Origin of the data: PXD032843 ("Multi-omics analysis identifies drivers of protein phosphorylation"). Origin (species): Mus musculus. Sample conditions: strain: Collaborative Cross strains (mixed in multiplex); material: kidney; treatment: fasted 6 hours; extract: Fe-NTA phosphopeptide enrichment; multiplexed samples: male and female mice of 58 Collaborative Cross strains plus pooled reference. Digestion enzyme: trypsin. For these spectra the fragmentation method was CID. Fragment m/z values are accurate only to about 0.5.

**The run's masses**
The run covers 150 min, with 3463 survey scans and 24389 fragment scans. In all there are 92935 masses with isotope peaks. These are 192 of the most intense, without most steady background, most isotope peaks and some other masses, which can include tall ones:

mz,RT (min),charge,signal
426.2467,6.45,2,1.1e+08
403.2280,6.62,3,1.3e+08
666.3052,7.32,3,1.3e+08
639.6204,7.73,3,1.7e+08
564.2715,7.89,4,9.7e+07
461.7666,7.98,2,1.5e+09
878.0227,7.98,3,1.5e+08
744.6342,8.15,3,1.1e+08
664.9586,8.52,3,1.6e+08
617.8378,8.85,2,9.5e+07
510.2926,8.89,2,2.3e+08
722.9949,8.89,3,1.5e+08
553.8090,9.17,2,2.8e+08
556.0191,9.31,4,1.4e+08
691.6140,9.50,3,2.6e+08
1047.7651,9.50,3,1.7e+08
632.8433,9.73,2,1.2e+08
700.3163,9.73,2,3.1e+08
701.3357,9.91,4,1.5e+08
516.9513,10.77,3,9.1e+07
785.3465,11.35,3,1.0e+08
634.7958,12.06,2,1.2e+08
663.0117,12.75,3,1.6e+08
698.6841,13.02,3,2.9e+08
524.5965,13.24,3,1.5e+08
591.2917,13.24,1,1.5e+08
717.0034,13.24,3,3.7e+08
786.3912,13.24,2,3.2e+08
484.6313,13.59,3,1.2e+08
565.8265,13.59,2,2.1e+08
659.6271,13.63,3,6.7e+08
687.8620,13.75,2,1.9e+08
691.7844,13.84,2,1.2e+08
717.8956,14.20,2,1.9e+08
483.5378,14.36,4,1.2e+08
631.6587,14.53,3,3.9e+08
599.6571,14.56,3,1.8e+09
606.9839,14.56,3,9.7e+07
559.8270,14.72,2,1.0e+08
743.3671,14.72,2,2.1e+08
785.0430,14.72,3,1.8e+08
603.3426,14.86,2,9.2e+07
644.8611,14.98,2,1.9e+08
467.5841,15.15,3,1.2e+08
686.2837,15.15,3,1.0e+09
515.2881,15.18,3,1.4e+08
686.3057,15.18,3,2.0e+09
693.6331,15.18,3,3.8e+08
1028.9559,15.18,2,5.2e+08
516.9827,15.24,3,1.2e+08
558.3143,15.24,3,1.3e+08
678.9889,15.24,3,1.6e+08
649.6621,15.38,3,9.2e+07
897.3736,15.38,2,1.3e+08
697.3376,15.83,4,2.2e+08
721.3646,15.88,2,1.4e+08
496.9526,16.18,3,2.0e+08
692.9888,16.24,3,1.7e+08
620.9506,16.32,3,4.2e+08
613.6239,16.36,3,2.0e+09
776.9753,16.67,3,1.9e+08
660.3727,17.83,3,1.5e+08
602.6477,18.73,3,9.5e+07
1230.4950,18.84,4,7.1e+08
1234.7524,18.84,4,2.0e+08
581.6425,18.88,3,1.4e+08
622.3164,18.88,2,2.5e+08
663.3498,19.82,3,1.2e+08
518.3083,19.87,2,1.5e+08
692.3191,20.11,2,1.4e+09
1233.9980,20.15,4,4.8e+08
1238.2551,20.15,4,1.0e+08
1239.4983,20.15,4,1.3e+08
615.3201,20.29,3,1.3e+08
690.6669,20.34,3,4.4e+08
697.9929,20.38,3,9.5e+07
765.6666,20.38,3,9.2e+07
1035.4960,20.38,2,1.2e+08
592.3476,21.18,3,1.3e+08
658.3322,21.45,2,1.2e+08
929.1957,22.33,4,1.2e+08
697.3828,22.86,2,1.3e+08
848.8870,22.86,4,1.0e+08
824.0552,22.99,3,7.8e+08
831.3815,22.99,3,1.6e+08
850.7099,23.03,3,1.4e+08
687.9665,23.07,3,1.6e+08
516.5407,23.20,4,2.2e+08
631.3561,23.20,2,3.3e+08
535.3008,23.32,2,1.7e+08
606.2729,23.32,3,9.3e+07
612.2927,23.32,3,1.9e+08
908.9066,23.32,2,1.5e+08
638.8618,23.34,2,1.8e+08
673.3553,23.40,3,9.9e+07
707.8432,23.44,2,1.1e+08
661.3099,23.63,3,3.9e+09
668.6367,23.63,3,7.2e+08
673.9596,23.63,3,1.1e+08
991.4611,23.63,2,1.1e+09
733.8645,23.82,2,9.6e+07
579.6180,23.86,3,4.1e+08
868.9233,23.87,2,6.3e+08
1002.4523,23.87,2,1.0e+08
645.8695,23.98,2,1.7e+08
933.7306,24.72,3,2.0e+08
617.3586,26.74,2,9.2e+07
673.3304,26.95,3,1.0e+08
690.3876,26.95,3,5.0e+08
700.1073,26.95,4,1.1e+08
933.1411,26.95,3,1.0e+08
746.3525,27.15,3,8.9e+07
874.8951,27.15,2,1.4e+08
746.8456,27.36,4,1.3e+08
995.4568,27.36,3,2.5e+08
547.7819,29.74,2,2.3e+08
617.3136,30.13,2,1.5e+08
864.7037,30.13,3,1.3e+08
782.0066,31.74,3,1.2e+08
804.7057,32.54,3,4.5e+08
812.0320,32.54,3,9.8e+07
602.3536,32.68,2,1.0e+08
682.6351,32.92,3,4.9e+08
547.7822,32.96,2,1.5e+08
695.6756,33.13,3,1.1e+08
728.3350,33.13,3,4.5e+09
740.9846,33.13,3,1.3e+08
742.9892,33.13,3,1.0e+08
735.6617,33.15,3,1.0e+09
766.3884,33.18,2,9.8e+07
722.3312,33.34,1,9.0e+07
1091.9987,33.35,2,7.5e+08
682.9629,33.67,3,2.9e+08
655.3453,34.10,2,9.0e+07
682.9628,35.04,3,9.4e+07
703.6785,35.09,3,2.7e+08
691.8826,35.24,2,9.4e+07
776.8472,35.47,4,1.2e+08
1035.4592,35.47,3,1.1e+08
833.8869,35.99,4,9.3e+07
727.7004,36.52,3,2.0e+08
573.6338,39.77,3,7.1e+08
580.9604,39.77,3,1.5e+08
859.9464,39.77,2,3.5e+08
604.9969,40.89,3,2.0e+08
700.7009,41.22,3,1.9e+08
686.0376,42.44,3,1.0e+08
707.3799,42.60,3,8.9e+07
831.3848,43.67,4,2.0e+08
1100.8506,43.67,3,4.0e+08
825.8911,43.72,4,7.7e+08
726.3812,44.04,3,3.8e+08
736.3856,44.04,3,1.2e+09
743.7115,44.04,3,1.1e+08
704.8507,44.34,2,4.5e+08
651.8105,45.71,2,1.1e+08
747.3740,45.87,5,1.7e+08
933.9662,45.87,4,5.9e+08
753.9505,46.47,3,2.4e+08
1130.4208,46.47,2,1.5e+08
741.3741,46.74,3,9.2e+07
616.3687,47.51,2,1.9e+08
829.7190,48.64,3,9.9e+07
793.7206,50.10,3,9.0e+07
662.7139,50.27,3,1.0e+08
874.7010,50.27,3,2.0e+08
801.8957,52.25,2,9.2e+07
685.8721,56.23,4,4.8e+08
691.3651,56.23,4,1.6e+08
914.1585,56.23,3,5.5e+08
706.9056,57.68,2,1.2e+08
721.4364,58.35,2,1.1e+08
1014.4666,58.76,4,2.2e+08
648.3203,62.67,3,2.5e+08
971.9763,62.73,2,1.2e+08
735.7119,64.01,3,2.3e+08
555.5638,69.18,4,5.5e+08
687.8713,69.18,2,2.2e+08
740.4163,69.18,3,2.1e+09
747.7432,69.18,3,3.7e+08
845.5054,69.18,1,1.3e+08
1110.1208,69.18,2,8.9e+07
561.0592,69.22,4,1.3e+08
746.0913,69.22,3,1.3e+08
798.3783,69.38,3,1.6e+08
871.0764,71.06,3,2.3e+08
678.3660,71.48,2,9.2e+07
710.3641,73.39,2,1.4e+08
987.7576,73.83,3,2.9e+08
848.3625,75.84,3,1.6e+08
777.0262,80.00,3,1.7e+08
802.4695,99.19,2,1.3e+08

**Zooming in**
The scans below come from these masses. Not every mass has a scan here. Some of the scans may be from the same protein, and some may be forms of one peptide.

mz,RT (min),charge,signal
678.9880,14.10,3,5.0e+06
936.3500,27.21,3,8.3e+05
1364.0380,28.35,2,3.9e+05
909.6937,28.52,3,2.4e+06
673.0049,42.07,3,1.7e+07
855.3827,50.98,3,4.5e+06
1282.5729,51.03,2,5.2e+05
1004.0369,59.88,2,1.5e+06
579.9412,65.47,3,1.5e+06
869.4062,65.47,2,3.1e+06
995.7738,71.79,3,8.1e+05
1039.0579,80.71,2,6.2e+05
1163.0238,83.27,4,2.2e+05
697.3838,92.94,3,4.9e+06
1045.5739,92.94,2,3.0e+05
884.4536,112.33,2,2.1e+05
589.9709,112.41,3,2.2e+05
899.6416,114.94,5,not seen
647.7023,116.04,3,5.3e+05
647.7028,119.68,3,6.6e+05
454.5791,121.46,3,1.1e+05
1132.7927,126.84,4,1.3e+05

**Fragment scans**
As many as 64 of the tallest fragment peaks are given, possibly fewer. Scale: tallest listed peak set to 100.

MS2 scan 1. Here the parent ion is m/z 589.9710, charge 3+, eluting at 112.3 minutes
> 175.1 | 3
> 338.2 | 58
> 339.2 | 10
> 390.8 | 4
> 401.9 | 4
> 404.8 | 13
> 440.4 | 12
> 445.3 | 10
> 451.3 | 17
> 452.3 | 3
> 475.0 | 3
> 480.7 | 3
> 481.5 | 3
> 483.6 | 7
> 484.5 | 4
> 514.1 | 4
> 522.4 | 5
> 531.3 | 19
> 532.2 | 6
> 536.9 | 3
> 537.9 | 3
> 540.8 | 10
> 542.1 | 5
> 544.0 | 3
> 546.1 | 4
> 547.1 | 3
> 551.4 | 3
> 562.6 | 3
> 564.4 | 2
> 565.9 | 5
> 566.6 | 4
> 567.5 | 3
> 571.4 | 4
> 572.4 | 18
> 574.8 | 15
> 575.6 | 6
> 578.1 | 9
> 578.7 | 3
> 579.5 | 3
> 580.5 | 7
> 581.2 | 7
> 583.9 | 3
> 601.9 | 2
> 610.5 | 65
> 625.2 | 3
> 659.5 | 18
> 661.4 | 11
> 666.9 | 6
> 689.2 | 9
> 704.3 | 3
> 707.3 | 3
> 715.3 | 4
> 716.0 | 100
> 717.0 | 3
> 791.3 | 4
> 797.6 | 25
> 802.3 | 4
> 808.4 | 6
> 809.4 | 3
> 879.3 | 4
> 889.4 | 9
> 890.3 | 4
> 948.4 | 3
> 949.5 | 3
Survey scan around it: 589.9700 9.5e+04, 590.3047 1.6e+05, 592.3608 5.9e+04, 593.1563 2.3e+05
Assigned peaks:
- b10²⁺, 716.0
- b9-H3PO4²⁺, 610.5
- y2, 338.2
- b11²⁺, 797.6
- b7-H2O²⁺, 531.3
- b9²⁺, 659.5
- y3, 451.3
- b8-H3PO4²⁺, 574.8
- b4²⁺, 404.8
- b5²⁺, 440.4
- b3, 661.4
- b7²⁺, 540.8
- y7²⁺, 445.3
- y5, 689.2
- y7, 889.4
- b4, 808.4
- y4, 522.4
- y7+i, 890.3
- y6²⁺, 401.9
- y6, 802.3
- y8²⁺, 480.7
- y6-H3PO4, 704.3
- y1, 175.1
- y3+i, 452.3
- b4+i, 809.4
What it could be:
1) (tmtpro)-LENFASLS(ph)ALYR (prob. 95%)
Protein: Acyl-coenzyme A diphosphatase NUDT19 (Nudt19, P11930)

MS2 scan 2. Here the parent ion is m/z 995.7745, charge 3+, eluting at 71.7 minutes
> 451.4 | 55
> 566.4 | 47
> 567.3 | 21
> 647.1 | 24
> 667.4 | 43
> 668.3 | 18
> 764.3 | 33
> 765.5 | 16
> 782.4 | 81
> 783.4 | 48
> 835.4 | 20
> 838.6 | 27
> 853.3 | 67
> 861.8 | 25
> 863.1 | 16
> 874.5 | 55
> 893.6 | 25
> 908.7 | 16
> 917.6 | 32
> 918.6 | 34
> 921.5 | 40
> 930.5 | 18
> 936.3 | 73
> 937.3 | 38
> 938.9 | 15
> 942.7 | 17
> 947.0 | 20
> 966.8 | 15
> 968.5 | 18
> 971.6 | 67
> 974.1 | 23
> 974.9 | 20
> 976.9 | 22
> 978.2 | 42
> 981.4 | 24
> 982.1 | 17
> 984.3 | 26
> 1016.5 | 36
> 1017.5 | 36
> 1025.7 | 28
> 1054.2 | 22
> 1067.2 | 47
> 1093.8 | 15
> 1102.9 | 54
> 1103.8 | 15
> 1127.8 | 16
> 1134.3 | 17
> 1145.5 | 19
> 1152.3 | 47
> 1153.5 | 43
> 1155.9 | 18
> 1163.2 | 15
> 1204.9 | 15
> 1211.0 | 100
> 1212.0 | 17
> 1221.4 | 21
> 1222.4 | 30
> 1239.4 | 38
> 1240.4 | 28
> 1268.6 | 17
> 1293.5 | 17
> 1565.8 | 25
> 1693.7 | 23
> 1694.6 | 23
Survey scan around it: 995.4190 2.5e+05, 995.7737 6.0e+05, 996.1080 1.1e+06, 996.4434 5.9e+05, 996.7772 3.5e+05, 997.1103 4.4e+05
Assigned peaks:
- b18²⁺, 1211.0
- y4, 782.4
- b5, 936.3
- y5, 853.3
- y1, 451.4
- b16²⁺, 1102.9
- y4+i, 783.4
- b7, 1152.3
- b15²⁺, 1067.2
- y2, 566.4
- y3, 667.4
- b5+i, 937.3
- b8, 1239.4
- y6, 1016.5
- y13²⁺, 917.6
- b8+i, 1240.4
- y15²⁺, 1025.7
- b12, 1693.7
- b12+i, 1694.6
- b8-H2O, 1221.4
- y2+i, 567.3
- y5-H2O, 835.4
- y7, 1145.5
- y3+i, 668.3
What it could be:
1) (tmtpro)-DSEGY(ph)SESPDLEFEYADTDK(tmtpro) (prob. 40%)
2) (tmtpro)-DS(ph)EGYSESPDLEFEYADTDK(tmtpro) (prob. 35%)
3) (tmtpro)-DSEGYS(ph)ESPDLEFEYADTDK(tmtpro) (prob. 15%)
4) (tmtpro)-DSEGYSES(ph)PDLEFEYADTDK(tmtpro) (prob. 10%)
Protein: Striatin-interacting protein 1 (Strip1, Q8C079)

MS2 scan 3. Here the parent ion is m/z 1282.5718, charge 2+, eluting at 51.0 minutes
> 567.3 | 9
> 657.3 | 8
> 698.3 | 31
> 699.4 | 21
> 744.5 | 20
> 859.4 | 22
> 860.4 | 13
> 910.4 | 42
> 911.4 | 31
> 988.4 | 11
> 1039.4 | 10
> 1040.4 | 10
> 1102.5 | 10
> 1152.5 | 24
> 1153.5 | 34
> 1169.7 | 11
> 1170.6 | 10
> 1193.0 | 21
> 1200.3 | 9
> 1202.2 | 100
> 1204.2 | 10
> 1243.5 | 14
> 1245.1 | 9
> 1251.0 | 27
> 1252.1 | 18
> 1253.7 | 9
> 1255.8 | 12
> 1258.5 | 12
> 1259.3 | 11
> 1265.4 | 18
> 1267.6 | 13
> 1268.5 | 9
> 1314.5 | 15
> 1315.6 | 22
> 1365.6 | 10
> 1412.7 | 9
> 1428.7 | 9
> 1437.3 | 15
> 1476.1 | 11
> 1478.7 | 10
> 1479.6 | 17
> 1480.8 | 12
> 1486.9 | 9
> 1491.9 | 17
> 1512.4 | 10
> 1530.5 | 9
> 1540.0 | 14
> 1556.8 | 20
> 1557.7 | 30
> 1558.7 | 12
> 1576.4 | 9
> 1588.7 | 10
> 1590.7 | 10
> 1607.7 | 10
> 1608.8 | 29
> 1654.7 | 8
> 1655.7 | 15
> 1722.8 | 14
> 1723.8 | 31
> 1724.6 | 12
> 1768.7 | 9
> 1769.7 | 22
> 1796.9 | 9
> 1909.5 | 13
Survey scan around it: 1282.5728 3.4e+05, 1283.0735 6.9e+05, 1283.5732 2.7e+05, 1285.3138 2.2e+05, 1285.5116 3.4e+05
Assigned peaks:
- y8, 910.4
- y6, 698.3
- y8+i, 911.4
- a14, 1723.8
- y10, 1152.5
- b6-H3PO4, 859.4
- b5-H3PO4, 744.5
- b13-H3PO4, 1556.8
- b11-H3PO4, 1314.5
- y16, 1722.8
- y11, 1267.6
- b6-H3PO4+i, 860.4
- b7-H3PO4, 988.4
- b9-H3PO4, 1102.5
- y15, 1607.7
- y15-NH3, 1590.7
- y9, 1039.4
- y14, 1478.7
- y11+i, 1268.5
- b15-H3PO4, 1768.7
- b9, 1200.3
- b2-H2O, 567.3
- b11, 1412.7
- b13, 1654.7
What it could be:
1) (tmtpro)-S(ph)LAADDEGGPDLEPDYSTATR (prob. 90%)
Protein: Splicing regulator ARVCF (Arvcf, P98203)

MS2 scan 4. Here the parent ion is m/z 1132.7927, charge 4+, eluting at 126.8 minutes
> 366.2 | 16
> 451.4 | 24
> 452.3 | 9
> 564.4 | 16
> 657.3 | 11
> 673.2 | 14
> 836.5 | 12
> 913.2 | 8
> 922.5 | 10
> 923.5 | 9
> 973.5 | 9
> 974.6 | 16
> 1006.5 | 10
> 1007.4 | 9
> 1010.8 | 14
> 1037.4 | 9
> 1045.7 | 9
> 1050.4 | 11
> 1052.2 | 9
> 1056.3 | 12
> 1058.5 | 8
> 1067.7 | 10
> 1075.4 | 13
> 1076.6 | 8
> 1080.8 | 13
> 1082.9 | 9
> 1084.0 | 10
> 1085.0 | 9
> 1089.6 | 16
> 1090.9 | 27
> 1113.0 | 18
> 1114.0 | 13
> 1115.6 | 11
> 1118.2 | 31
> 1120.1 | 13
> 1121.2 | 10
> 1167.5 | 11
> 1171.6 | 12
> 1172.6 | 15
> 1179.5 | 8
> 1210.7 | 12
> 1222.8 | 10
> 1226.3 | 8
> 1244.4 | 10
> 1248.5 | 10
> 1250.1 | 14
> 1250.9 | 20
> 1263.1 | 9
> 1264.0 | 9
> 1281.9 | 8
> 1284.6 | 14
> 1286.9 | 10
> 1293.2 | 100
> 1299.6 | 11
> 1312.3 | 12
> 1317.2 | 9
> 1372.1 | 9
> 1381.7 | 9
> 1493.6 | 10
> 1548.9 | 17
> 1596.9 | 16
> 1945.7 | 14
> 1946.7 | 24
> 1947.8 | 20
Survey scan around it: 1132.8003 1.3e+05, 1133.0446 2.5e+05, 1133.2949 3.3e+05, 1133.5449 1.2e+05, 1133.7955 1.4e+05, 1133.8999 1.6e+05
Assigned peaks:
- y1, 451.4
- y2, 564.4
- b13, 1945.7
- b18-H2O²⁺, 1250.1
- y13²⁺, 836.5
- y18²⁺, 1171.6
- b6 or b15²⁺, 1050.4
- b5, 922.5
- y1+i, 452.3
- b7, 1179.5
What it could be:
1) (tmtpro)-TFQQIQEEEDDDYPGSYS(ph)PQDPSAGPLLTEELIK(tmtpro) (prob. 60%)
2) (tmtpro)-TFQQIQEEEDDDYPGS(ph)YSPQDPSAGPLLTEELIK(tmtpro) (prob. 15%)
3) (tmtpro)-TFQQIQEEEDDDYPGSY(ph)SPQDPSAGPLLTEELIK(tmtpro) (prob. 10%)
Protein: Regulation of nuclear pre-mRNA domain-containing protein 1B (Rprd1b, Q9CSU0)

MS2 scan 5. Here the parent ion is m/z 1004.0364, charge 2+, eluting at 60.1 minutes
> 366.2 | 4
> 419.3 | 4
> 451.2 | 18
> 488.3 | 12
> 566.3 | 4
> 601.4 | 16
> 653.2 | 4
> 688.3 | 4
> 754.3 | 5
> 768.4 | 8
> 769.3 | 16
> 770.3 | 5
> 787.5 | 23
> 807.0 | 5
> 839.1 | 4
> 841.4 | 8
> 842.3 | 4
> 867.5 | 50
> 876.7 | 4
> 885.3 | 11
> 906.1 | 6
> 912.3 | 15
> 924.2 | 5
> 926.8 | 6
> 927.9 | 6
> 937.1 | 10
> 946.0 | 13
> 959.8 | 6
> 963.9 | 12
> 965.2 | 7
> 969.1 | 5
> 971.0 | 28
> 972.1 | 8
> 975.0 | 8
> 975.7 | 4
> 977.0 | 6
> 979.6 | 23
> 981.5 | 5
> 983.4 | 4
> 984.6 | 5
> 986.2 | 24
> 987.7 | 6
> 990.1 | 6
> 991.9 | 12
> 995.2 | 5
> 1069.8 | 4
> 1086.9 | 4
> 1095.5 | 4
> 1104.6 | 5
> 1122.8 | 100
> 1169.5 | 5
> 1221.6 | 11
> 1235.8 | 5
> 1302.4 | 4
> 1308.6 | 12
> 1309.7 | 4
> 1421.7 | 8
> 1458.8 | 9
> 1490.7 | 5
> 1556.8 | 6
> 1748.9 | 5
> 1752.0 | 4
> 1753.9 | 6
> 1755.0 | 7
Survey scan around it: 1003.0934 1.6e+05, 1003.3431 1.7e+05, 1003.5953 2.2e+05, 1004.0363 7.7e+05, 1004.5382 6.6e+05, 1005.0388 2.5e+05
Assigned peaks:
- b5-H2O, 867.5
- b5-H3PO4, 787.5
- y1, 451.2
- b3-H3PO4, 601.4
- b4-NH3, 769.3
- y6, 912.3
- y10, 1308.6
- b2-H3PO4, 488.3
- b5, 885.3
- y9, 1221.6
- b12-H3PO4, 1458.8
- y5, 841.4
- b4-H2O, 768.4
- y11, 1421.7
- y8-H2O, 1104.6
- b4-NH3+i, 770.3
- p-H2O²⁺, 995.2
- y4, 754.3
- y12-H3PO4, 1490.7
- y2, 566.3
- y5+i, 842.3
- y3, 653.2
- b7, 1095.5
- y10+i, 1309.7
- b1, 419.3
- b4-H3PO4, 688.3
What it could be:
1) (tmtpro)-NS(ph)ISVPIASTSDK(tmtpro) (prob. 99%)
Protein: Perilipin-1 (Plin1, Q8CGN5)

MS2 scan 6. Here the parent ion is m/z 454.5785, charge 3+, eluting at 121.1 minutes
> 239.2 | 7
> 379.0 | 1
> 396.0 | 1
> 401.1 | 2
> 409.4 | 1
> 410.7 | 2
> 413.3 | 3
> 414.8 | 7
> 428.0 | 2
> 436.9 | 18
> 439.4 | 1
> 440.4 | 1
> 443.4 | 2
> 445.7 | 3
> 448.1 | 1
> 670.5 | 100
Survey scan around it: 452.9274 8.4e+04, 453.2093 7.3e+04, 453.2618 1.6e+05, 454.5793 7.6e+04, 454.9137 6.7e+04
Assigned peaks: nothing assigned
What it could be: unidentified

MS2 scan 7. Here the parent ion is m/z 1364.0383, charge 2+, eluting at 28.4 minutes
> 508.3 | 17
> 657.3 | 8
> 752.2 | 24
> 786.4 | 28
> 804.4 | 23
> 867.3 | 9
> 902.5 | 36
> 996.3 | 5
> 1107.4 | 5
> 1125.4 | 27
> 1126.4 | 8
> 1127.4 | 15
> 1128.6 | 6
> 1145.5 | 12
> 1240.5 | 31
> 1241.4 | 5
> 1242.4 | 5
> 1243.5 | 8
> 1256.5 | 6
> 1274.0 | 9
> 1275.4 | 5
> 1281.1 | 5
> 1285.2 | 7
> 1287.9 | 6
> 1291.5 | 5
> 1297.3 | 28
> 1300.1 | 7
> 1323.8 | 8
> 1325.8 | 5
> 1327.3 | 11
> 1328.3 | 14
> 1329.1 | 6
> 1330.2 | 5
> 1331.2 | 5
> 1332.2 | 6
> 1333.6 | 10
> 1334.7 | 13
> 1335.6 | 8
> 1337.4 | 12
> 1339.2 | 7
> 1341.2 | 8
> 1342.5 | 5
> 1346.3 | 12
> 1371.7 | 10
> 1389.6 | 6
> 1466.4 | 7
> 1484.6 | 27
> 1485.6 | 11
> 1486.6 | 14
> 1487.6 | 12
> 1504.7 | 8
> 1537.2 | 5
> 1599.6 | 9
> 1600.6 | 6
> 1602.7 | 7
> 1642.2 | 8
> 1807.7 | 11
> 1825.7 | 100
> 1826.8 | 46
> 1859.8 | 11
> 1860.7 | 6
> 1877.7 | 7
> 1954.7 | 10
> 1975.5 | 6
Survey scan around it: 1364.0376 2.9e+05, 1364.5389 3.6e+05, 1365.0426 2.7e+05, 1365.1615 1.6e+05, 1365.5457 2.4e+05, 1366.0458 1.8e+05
Assigned peaks:
- y15, 1825.7
- y15+i, 1826.8
- b5, 902.5
- y10, 1240.5
- y12, 1484.6
- y9, 1125.4
- y6, 752.2
- b5-H3PO4, 804.4
- y4, 508.3
- b8-H3PO4, 1145.5
- y11-H2O, 1337.4
- y12+i, 1485.6
- y15-H2O, 1807.7
- y16, 1954.7
- y7, 867.3
- y13, 1599.6
- b8, 1243.5
- y9+i, 1126.4
- b11-H3PO4, 1504.7
- b11, 1602.7
- b14-H3PO4, 1877.7
- y12-H2O, 1466.4
- b13, 1860.7
- y13+i, 1600.6
- b10-H3PO4, 1389.6
- y10+i, 1241.4
- y9-H2O, 1107.4
- y8, 996.3
What it could be:
1) (tmtpro)-SS(ph)TLEPEDEDDEEDEDTMTR (prob. 55%)
2) (tmtpro)-SST(ph)LEPEDEDDEEDEDTMTR (prob. 25%)
3) (tmtpro)-S(ph)STLEPEDEDDEEDEDTMTR (prob. 20%)
Protein: Protein eva-1 homolog B (Eva1b, Q8K2Y3)

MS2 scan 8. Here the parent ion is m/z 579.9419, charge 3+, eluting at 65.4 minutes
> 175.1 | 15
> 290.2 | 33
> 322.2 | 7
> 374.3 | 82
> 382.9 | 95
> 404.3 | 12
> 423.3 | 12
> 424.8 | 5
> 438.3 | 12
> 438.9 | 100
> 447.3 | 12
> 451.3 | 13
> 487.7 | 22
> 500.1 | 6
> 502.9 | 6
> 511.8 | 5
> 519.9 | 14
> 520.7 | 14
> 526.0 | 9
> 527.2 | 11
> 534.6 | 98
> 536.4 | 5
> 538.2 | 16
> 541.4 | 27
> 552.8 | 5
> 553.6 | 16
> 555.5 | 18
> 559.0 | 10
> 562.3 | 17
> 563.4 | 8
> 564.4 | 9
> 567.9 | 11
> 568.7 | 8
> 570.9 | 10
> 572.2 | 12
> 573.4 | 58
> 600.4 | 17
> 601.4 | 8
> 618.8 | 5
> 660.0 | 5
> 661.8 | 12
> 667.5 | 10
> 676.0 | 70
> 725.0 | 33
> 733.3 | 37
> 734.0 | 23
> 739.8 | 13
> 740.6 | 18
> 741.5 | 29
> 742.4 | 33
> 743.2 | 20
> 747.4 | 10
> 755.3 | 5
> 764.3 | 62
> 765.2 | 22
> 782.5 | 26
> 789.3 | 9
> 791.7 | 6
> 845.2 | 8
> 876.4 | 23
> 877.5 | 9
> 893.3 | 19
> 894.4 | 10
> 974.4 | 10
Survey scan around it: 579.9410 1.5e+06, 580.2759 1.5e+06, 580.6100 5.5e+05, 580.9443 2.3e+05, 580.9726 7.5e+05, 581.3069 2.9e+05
Assigned peaks:
- b5-H3PO4²⁺, 438.9
- y6²⁺, 382.9
- y6, 764.3
- b10-H3PO4²⁺, 733.3
- b10²⁺, 782.5
- b5-H3PO4 or y7-NH3, 876.4
- b5²⁺ or b6-H3PO4²⁺, 487.7
- y6+i, 765.2
- y7, 893.3
- b3-H3PO4, 600.4
- y4, 538.2
- y1, 175.1
- y8²⁺, 520.7
- y3, 451.3
- y7²⁺, 447.3
- y5, 667.5
- b5, 974.4
- y7+i, 894.4
- b4, 845.2
- b3-H3PO4+i, 601.4
- y2, 322.2
- b6²⁺, 536.4
- b9-H3PO4²⁺, 660.0
- y8-H2O²⁺, 511.8
What it could be:
1) (tmtpro)-LS(ph)LM(ox)EPESEFR (prob. 99%)
Protein: Perilipin-1 (Plin1, Q8CGN5)

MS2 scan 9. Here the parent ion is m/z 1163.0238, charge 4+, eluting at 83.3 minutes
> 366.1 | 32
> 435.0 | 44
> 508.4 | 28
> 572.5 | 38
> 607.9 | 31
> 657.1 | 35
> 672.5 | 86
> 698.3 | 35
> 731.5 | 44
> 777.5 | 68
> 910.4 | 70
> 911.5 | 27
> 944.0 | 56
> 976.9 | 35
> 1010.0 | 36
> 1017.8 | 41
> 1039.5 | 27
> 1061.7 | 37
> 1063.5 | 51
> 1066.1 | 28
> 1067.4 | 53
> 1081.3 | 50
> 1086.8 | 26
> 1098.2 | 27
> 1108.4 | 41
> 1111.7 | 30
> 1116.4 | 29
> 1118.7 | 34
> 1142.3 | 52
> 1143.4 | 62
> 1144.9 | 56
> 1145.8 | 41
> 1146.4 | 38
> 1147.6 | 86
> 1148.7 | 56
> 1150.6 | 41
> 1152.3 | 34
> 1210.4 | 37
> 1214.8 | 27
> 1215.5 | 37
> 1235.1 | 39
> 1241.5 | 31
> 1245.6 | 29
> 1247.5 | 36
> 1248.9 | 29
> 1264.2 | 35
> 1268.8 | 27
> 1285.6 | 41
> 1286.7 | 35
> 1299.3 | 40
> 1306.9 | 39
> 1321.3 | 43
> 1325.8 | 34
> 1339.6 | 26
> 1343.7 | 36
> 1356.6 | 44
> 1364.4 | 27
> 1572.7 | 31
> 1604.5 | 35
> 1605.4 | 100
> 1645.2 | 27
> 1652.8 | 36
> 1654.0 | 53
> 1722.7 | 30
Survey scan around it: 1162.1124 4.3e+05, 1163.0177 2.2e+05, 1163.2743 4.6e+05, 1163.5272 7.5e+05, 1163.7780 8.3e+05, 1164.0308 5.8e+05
Compared with scan 3, the neutral mass is about 2084.94 Da heavier. The peaks in common include that scan's y6, y8, y9 and y16.
Assigned peaks:
- y29²⁺, 1605.4
- b9²⁺, 672.5
- y8, 910.4
- b7, 1143.4
- y30²⁺, 1654.0
- b5²⁺, 435.0
- b4, 731.5
- b7²⁺, 572.5
- b31³⁺, 1247.5
- b9, 1343.7
- y6, 698.3
- b8²⁺, 607.9
- y16, 1722.7
- b6²⁺, 508.4
- b8, 1214.8
- y12, 1364.4
- y8+i, 911.5
- y9, 1039.5
What it could be:
1) (tmtpro)-SLPEHFQAEPYGLEDDTRS(ph)LAADDEGGPDLEPDYSTATR (prob. 60%)
2) (tmtpro)-SLPEHFQAEPYGLEDDT(ph)RSLAADDEGGPDLEPDYSTATR (prob. 30%)
Protein: Splicing regulator ARVCF (Arvcf, P98203)

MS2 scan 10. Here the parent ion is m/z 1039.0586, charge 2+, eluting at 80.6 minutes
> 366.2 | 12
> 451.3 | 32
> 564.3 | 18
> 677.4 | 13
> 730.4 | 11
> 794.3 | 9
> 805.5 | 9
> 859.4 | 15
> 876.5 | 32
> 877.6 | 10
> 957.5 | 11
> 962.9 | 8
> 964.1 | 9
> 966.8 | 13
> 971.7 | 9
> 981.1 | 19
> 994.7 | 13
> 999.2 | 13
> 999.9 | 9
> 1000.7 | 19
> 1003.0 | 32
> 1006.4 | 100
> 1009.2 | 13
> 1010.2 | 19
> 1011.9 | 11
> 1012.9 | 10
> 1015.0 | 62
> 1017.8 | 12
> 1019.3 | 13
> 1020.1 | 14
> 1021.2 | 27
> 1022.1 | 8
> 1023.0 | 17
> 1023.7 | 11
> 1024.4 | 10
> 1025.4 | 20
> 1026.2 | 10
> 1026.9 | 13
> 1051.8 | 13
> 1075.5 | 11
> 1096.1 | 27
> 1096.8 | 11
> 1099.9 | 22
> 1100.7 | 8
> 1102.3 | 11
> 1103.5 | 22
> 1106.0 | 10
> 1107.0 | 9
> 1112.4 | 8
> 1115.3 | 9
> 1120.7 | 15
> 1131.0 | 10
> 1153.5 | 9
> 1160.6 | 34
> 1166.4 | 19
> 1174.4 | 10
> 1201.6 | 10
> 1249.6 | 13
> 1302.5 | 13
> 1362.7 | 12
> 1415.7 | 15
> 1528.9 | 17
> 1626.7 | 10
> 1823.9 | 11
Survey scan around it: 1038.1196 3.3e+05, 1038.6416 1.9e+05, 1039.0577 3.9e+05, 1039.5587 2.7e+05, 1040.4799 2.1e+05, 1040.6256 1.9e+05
Assigned peaks:
- y1, 451.3
- y5, 876.5
- b8-H3PO4, 1103.5
- y2, 564.3
- b12-H3PO4, 1528.9
- b11-H3PO4, 1415.7
- b6-H3PO4, 859.4
- y7, 1120.7
- y8, 1249.6
- b10-H3PO4, 1302.5
- y3, 677.4
- y9, 1362.7
- b6, 957.5
- b5-H3PO4, 730.4
- b9-H3PO4, 1174.4
- y5+i, 877.6
- b8, 1201.6
- b12, 1626.7
- y4, 805.5
What it could be:
1) (tmtpro)-S(ph)TAALEEDAQILK(tmtpro) (prob. 60%)
2) (tmtpro)-ST(ph)AALEEDAQILK(tmtpro) (prob. 40%)
Protein: Rho guanine nucleotide exchange factor 7 (Arhgef7, Q9ES28) (or a close relative)

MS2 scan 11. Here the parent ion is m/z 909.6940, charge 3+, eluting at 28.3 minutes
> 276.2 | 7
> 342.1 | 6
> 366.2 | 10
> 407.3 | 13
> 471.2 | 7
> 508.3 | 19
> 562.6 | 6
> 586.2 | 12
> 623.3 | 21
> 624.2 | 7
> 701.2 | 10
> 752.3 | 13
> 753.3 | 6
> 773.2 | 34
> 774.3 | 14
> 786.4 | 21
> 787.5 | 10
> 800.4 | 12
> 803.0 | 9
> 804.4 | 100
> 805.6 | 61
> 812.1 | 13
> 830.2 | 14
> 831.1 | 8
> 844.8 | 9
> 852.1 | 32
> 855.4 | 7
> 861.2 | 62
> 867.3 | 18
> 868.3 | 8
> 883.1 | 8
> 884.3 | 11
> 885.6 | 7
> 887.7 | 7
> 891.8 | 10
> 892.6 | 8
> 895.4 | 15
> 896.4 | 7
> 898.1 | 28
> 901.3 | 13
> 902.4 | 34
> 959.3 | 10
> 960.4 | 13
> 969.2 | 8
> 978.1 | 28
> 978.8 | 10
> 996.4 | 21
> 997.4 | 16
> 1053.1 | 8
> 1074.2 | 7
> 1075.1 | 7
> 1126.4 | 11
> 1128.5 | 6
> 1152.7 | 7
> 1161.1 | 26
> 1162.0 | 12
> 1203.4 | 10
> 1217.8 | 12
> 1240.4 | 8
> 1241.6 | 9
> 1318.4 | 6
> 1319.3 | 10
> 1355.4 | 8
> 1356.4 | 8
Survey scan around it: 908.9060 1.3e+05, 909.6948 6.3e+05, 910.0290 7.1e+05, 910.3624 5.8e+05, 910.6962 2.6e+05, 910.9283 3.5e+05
Assigned peaks:
- b5-H3PO4, 804.4
- b4, 773.2
- b5, 902.4
- y16²⁺, 978.1
- b17²⁺, 1161.1
- y5, 623.3
- y8, 996.4
- y4, 508.3
- y7, 867.3
- y8+i, 997.4
- b4+i, 774.3
- y6, 752.3
- y3, 407.3
- y13²⁺, 800.4
- y11, 1355.4
- y10, 1240.4
- y7+i, 868.3
- b15²⁺, 1053.1
- y11+i, 1356.4
- y5+i, 624.2
- y2, 276.2
- b7, 1128.5
- y6+i, 753.3
What it could be:
1) (tmtpro)-SS(ph)TLEPEDEDDEEDEDTMTR (prob. 50%)
2) (tmtpro)-S(ph)STLEPEDEDDEEDEDTMTR (prob. 30%)
3) (tmtpro)-SST(ph)LEPEDEDDEEDEDTMTR (prob. 20%)
Protein: Protein eva-1 homolog B (Eva1b, Q8K2Y3)

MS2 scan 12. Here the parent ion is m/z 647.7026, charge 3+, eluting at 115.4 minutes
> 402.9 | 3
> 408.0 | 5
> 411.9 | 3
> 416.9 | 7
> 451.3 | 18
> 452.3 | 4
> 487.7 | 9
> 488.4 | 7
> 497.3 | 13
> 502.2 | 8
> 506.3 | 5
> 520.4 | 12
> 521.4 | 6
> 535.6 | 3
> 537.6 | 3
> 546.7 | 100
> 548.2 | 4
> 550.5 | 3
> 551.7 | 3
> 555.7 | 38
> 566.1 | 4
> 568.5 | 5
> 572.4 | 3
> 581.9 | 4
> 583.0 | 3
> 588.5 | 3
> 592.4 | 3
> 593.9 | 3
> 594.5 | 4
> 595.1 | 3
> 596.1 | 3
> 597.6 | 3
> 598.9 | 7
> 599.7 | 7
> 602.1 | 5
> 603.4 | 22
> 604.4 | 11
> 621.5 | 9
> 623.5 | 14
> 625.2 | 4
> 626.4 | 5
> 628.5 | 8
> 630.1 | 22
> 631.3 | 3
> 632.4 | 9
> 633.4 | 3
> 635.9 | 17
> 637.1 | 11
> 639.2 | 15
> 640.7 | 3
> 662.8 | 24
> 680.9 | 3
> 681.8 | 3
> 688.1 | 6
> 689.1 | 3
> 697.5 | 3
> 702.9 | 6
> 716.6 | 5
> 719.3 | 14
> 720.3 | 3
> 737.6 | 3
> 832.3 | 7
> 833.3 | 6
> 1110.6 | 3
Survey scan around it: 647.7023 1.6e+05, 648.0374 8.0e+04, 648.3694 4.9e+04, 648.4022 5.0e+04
Assigned peaks:
- b8-H2O²⁺, 546.7
- b8²⁺, 555.7
- b10²⁺, 662.8
- y1, 451.3
- y3, 719.3
- y2-H3PO4, 520.4
- y3-H3PO4, 621.5
- y4, 832.3
- y2-H3PO4+i, 521.4
- y3+i, 720.3
What it could be:
1) (tmtpro)-FLASVSTVLTS(ph)K(tmtpro) (prob. 45%)
2) (tmtpro)-FIASVSTVLTS(ph)K(tmtpro) (prob. 45%)
Protein: Hemoglobin subunit alpha (Hba, P01942) (or a close relative)

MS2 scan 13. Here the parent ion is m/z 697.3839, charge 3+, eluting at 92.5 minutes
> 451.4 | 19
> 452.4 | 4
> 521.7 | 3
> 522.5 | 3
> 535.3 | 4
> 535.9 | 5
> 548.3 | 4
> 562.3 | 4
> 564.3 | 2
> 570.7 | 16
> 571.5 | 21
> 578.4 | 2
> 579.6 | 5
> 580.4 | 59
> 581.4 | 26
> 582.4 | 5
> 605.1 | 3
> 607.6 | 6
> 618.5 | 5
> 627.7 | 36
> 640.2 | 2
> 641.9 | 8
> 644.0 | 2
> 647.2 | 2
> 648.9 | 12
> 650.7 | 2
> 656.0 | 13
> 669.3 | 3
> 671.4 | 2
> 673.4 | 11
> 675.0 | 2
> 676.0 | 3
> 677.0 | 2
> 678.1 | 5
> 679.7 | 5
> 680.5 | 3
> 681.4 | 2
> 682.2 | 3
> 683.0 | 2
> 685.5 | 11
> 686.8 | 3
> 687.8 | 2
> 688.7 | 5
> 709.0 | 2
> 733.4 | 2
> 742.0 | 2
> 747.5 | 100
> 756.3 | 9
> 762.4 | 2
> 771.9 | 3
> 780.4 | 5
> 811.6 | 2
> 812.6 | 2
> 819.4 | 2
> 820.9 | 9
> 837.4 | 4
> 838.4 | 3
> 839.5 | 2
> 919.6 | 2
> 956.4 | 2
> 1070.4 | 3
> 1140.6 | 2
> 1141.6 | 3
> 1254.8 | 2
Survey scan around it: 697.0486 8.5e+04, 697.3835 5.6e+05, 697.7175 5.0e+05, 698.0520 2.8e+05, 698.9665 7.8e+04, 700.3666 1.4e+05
Assigned peaks:
- y2, 580.4
- b10²⁺, 627.7
- y2+i, 581.4
- y1, 451.4
- b9²⁺, 570.7
- b11²⁺, 656.0
- b13²⁺, 756.3
- y4, 780.4
- b8²⁺, 535.3
- y1+i, 452.4
- y5, 837.4
- y5-H2O, 819.4
- b9, 1140.6
- b10-H3PO4²⁺, 578.4
- b7, 956.4
What it could be:
1) (tmtpro)-LAS(ph)GGADLALGSIEK(tmtpro) (prob. 99%)
Protein: Perilipin-1 (Plin1, Q8CGN5)

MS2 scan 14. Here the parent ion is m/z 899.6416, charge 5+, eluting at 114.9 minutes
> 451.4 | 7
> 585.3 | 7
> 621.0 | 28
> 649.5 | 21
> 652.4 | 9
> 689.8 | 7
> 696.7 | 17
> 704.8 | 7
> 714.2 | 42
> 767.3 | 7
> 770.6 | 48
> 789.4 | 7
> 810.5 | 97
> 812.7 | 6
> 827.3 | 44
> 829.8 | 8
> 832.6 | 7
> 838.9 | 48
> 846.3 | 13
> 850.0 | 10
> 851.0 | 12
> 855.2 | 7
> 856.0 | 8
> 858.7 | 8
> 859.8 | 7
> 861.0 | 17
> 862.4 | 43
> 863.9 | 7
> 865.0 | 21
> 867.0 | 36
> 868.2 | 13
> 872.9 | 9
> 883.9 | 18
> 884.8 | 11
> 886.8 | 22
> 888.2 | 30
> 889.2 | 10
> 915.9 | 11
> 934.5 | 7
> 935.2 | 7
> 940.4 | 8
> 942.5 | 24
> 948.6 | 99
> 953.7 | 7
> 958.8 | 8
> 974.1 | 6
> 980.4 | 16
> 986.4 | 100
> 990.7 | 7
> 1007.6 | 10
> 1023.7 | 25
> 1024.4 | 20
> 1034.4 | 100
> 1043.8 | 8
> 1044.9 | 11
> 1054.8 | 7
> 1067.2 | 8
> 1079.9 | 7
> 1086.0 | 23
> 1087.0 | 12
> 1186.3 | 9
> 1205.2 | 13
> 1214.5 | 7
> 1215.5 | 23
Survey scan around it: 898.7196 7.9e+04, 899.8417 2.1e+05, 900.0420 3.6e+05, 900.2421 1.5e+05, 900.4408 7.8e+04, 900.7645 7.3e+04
Assigned peaks:
- y7, 827.3
- y24³⁺, 862.4
- y28³⁺, 1023.7
- y20²⁺, 1043.8
- y23²⁺, 1214.5
- b4, 767.3
- y15-H3PO4²⁺, 789.4
What it could be:
1) (tmtpro)-AFEDTADDAGELIEERPPFPAATAPLAQPERGSLGS(ph)LDR (prob. 45%)
2) (tmtpro)-AFEDTADDAGELIEERPPFPAATAPLAQPERGS(ph)LGSLDR (prob. 40%)
Protein: Splicing regulator ARVCF (Arvcf, P98203)

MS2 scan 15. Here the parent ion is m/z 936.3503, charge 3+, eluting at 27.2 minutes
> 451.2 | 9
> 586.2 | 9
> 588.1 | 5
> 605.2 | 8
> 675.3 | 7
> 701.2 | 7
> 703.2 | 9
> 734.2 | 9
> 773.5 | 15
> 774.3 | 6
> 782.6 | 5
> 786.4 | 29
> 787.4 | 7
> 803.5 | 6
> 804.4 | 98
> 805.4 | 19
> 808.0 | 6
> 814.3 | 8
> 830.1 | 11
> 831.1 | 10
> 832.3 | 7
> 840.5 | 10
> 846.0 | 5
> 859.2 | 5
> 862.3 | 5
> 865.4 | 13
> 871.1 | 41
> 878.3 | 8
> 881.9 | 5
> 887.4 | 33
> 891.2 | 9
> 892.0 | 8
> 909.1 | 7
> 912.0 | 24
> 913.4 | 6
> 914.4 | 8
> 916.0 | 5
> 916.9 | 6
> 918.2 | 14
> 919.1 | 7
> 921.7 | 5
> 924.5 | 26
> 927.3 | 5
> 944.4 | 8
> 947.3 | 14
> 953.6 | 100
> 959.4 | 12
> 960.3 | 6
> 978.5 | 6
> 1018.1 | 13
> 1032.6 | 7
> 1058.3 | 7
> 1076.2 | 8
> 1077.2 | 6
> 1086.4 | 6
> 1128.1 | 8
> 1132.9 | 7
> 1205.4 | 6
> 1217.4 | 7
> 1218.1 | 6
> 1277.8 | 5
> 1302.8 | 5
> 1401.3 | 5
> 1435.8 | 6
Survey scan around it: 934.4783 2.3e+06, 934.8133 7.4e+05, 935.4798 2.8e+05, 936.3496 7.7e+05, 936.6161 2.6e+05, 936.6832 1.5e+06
Assigned peaks:
- y15²⁺, 953.6
- b5-H3PO4, 804.4
- b5-H3PO4+i, 805.4
- b4, 773.5
- y7, 947.3
- y16²⁺, 1018.1
- y13²⁺, 840.5
- y5, 703.2
- y6-H3PO4, 734.2
- y5-H3PO4, 605.2
- y6-H2O, 814.3
- y8-H2O, 1058.3
- b18-H3PO4²⁺, 1217.4
- b4-H3PO4, 675.3
- y6, 832.3
- b4+i, 774.3
- y8-H3PO4, 978.5
- y9, 1205.4
- b13-H3PO4²⁺, 881.9
- y4, 588.1
What it could be:
1) (tmtpro)-SS(ph)TLEPEDEDDEEDEDT(ph)MTR (prob. 30%)
2) (tmtpro)-SS(ph)TLEPEDEDDEEDEDTMT(ph)R (prob. 25%)
3) (tmtpro)-S(ph)STLEPEDEDDEEDEDT(ph)MTR (prob. 15%)
4) (tmtpro)-S(ph)STLEPEDEDDEEDEDTMT(ph)R (prob. 10%)
Protein: Protein eva-1 homolog B (Eva1b, Q8K2Y3), if the peptide is right

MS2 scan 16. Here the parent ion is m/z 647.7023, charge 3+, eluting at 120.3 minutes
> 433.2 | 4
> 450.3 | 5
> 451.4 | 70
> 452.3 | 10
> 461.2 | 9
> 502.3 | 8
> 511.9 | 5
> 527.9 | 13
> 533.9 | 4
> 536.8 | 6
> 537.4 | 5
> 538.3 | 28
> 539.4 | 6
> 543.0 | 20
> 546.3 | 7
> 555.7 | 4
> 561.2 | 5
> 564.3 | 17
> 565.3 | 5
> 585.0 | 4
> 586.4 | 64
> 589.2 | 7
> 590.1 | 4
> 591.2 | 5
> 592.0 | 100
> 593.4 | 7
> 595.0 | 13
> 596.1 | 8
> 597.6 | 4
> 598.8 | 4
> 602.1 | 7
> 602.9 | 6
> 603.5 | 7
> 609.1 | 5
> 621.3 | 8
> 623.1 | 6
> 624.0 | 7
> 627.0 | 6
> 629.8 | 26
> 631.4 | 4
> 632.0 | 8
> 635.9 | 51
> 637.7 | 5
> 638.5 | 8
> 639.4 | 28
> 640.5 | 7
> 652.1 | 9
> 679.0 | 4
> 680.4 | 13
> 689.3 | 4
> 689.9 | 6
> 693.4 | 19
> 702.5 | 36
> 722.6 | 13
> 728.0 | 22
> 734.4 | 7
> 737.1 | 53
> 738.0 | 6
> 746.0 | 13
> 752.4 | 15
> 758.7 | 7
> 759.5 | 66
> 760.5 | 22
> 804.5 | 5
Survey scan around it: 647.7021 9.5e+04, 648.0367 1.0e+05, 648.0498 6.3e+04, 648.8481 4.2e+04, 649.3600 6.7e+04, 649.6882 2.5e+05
Assigned peaks:
- y1, 451.4
- b8-H2O²⁺, 586.4
- b10²⁺, 702.5
- y3, 639.4
- y2, 538.3
- b10-H2O²⁺, 693.4
- y4, 752.4
- b9²⁺, 652.1
- y3+i, 640.5
- y2+i, 539.4
- b5-H3PO4, 804.5
What it could be:
1) (tmtpro)-FLAS(ph)VSTVLTSK(tmtpro) (prob. 30%)
2) (tmtpro)-FIAS(ph)VSTVLTSK(tmtpro) (prob. 30%)
3) (tmtpro)-FLASVS(ph)TVLTSK(tmtpro) (prob. 25%)
4) (tmtpro)-FLASVST(ph)VLTSK(tmtpro) (prob. 10%)
Protein: Hemoglobin subunit alpha (Hba, P01942) (or a close relative)

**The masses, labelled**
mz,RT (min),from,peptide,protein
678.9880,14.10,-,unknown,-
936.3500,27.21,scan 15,(tmtpro)-SS(ph)TLEPEDEDDEEDEDT(ph)MTR (only a guess),"Eva1b, if the peptide is right"
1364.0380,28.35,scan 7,(tmtpro)-SS(ph)TLEPEDEDDEEDEDTMTR (site uncertain),Eva1b
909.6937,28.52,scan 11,(tmtpro)-SS(ph)TLEPEDEDDEEDEDTMTR (site uncertain),Eva1b
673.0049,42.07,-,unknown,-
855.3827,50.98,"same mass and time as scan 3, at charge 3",(tmtpro)-S(ph)LAADDEGGPDLEPDYSTATR,Arvcf
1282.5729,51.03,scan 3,(tmtpro)-S(ph)LAADDEGGPDLEPDYSTATR,Arvcf
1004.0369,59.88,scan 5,(tmtpro)-NS(ph)ISVPIASTSDK(tmtpro),Plin1
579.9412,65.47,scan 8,(tmtpro)-LS(ph)LM(ox)EPESEFR,Plin1
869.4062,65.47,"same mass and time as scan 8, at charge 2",(tmtpro)-LS(ph)LM(ox)EPESEFR,Plin1
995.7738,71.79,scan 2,(tmtpro)-DSEGY(ph)SESPDLEFEYADTDK(tmtpro) (site uncertain),Strip1
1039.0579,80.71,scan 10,(tmtpro)-S(ph)TAALEEDAQILK(tmtpro) (site uncertain),Arhgef7 (or a close relative)
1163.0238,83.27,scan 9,(tmtpro)-SLPEHFQAEPYGLEDDTRS(ph)LAADDEGGPDLEPDYSTATR (site uncertain),Arvcf
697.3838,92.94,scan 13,(tmtpro)-LAS(ph)GGADLALGSIEK(tmtpro),Plin1
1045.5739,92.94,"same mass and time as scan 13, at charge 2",(tmtpro)-LAS(ph)GGADLALGSIEK(tmtpro),Plin1
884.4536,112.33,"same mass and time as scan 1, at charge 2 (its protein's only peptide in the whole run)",(tmtpro)-LENFASLS(ph)ALYR,Nudt19 (rests on one peptide)
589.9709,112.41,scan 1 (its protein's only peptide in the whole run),(tmtpro)-LENFASLS(ph)ALYR,Nudt19 (rests on one peptide)
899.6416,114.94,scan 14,(tmtpro)-AFEDTADDAGELIEERPPFPAATAPLAQPERGSLGS(ph)LDR (site uncertain),Arvcf
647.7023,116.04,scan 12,(tmtpro)-FLASVSTVLTS(ph)K(tmtpro) (I or L uncertain),Hba (or a close relative)
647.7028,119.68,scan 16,(tmtpro)-FLAS(ph)VSTVLTSK(tmtpro) (site uncertain),Hba (or a close relative)
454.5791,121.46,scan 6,unknown,-
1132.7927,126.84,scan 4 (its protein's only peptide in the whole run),(tmtpro)-TFQQIQEEEDDDYPGSYS(ph)PQDPSAGPLLTEELIK(tmtpro) (site uncertain),Rprd1b (rests on one peptide)

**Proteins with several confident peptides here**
- Scans 3, 9 and 14: 3 peptides of Splicing regulator ARVCF (Arvcf, P98203). These scans cover residues 251-289 and 302-340 of its 962 residues.
- Scans 5, 8 and 13: 3 peptides of Perilipin-1 (Plin1, Q8CGN5). These scans cover residues 129-141, 172-186 and 409-419 of its 517 residues.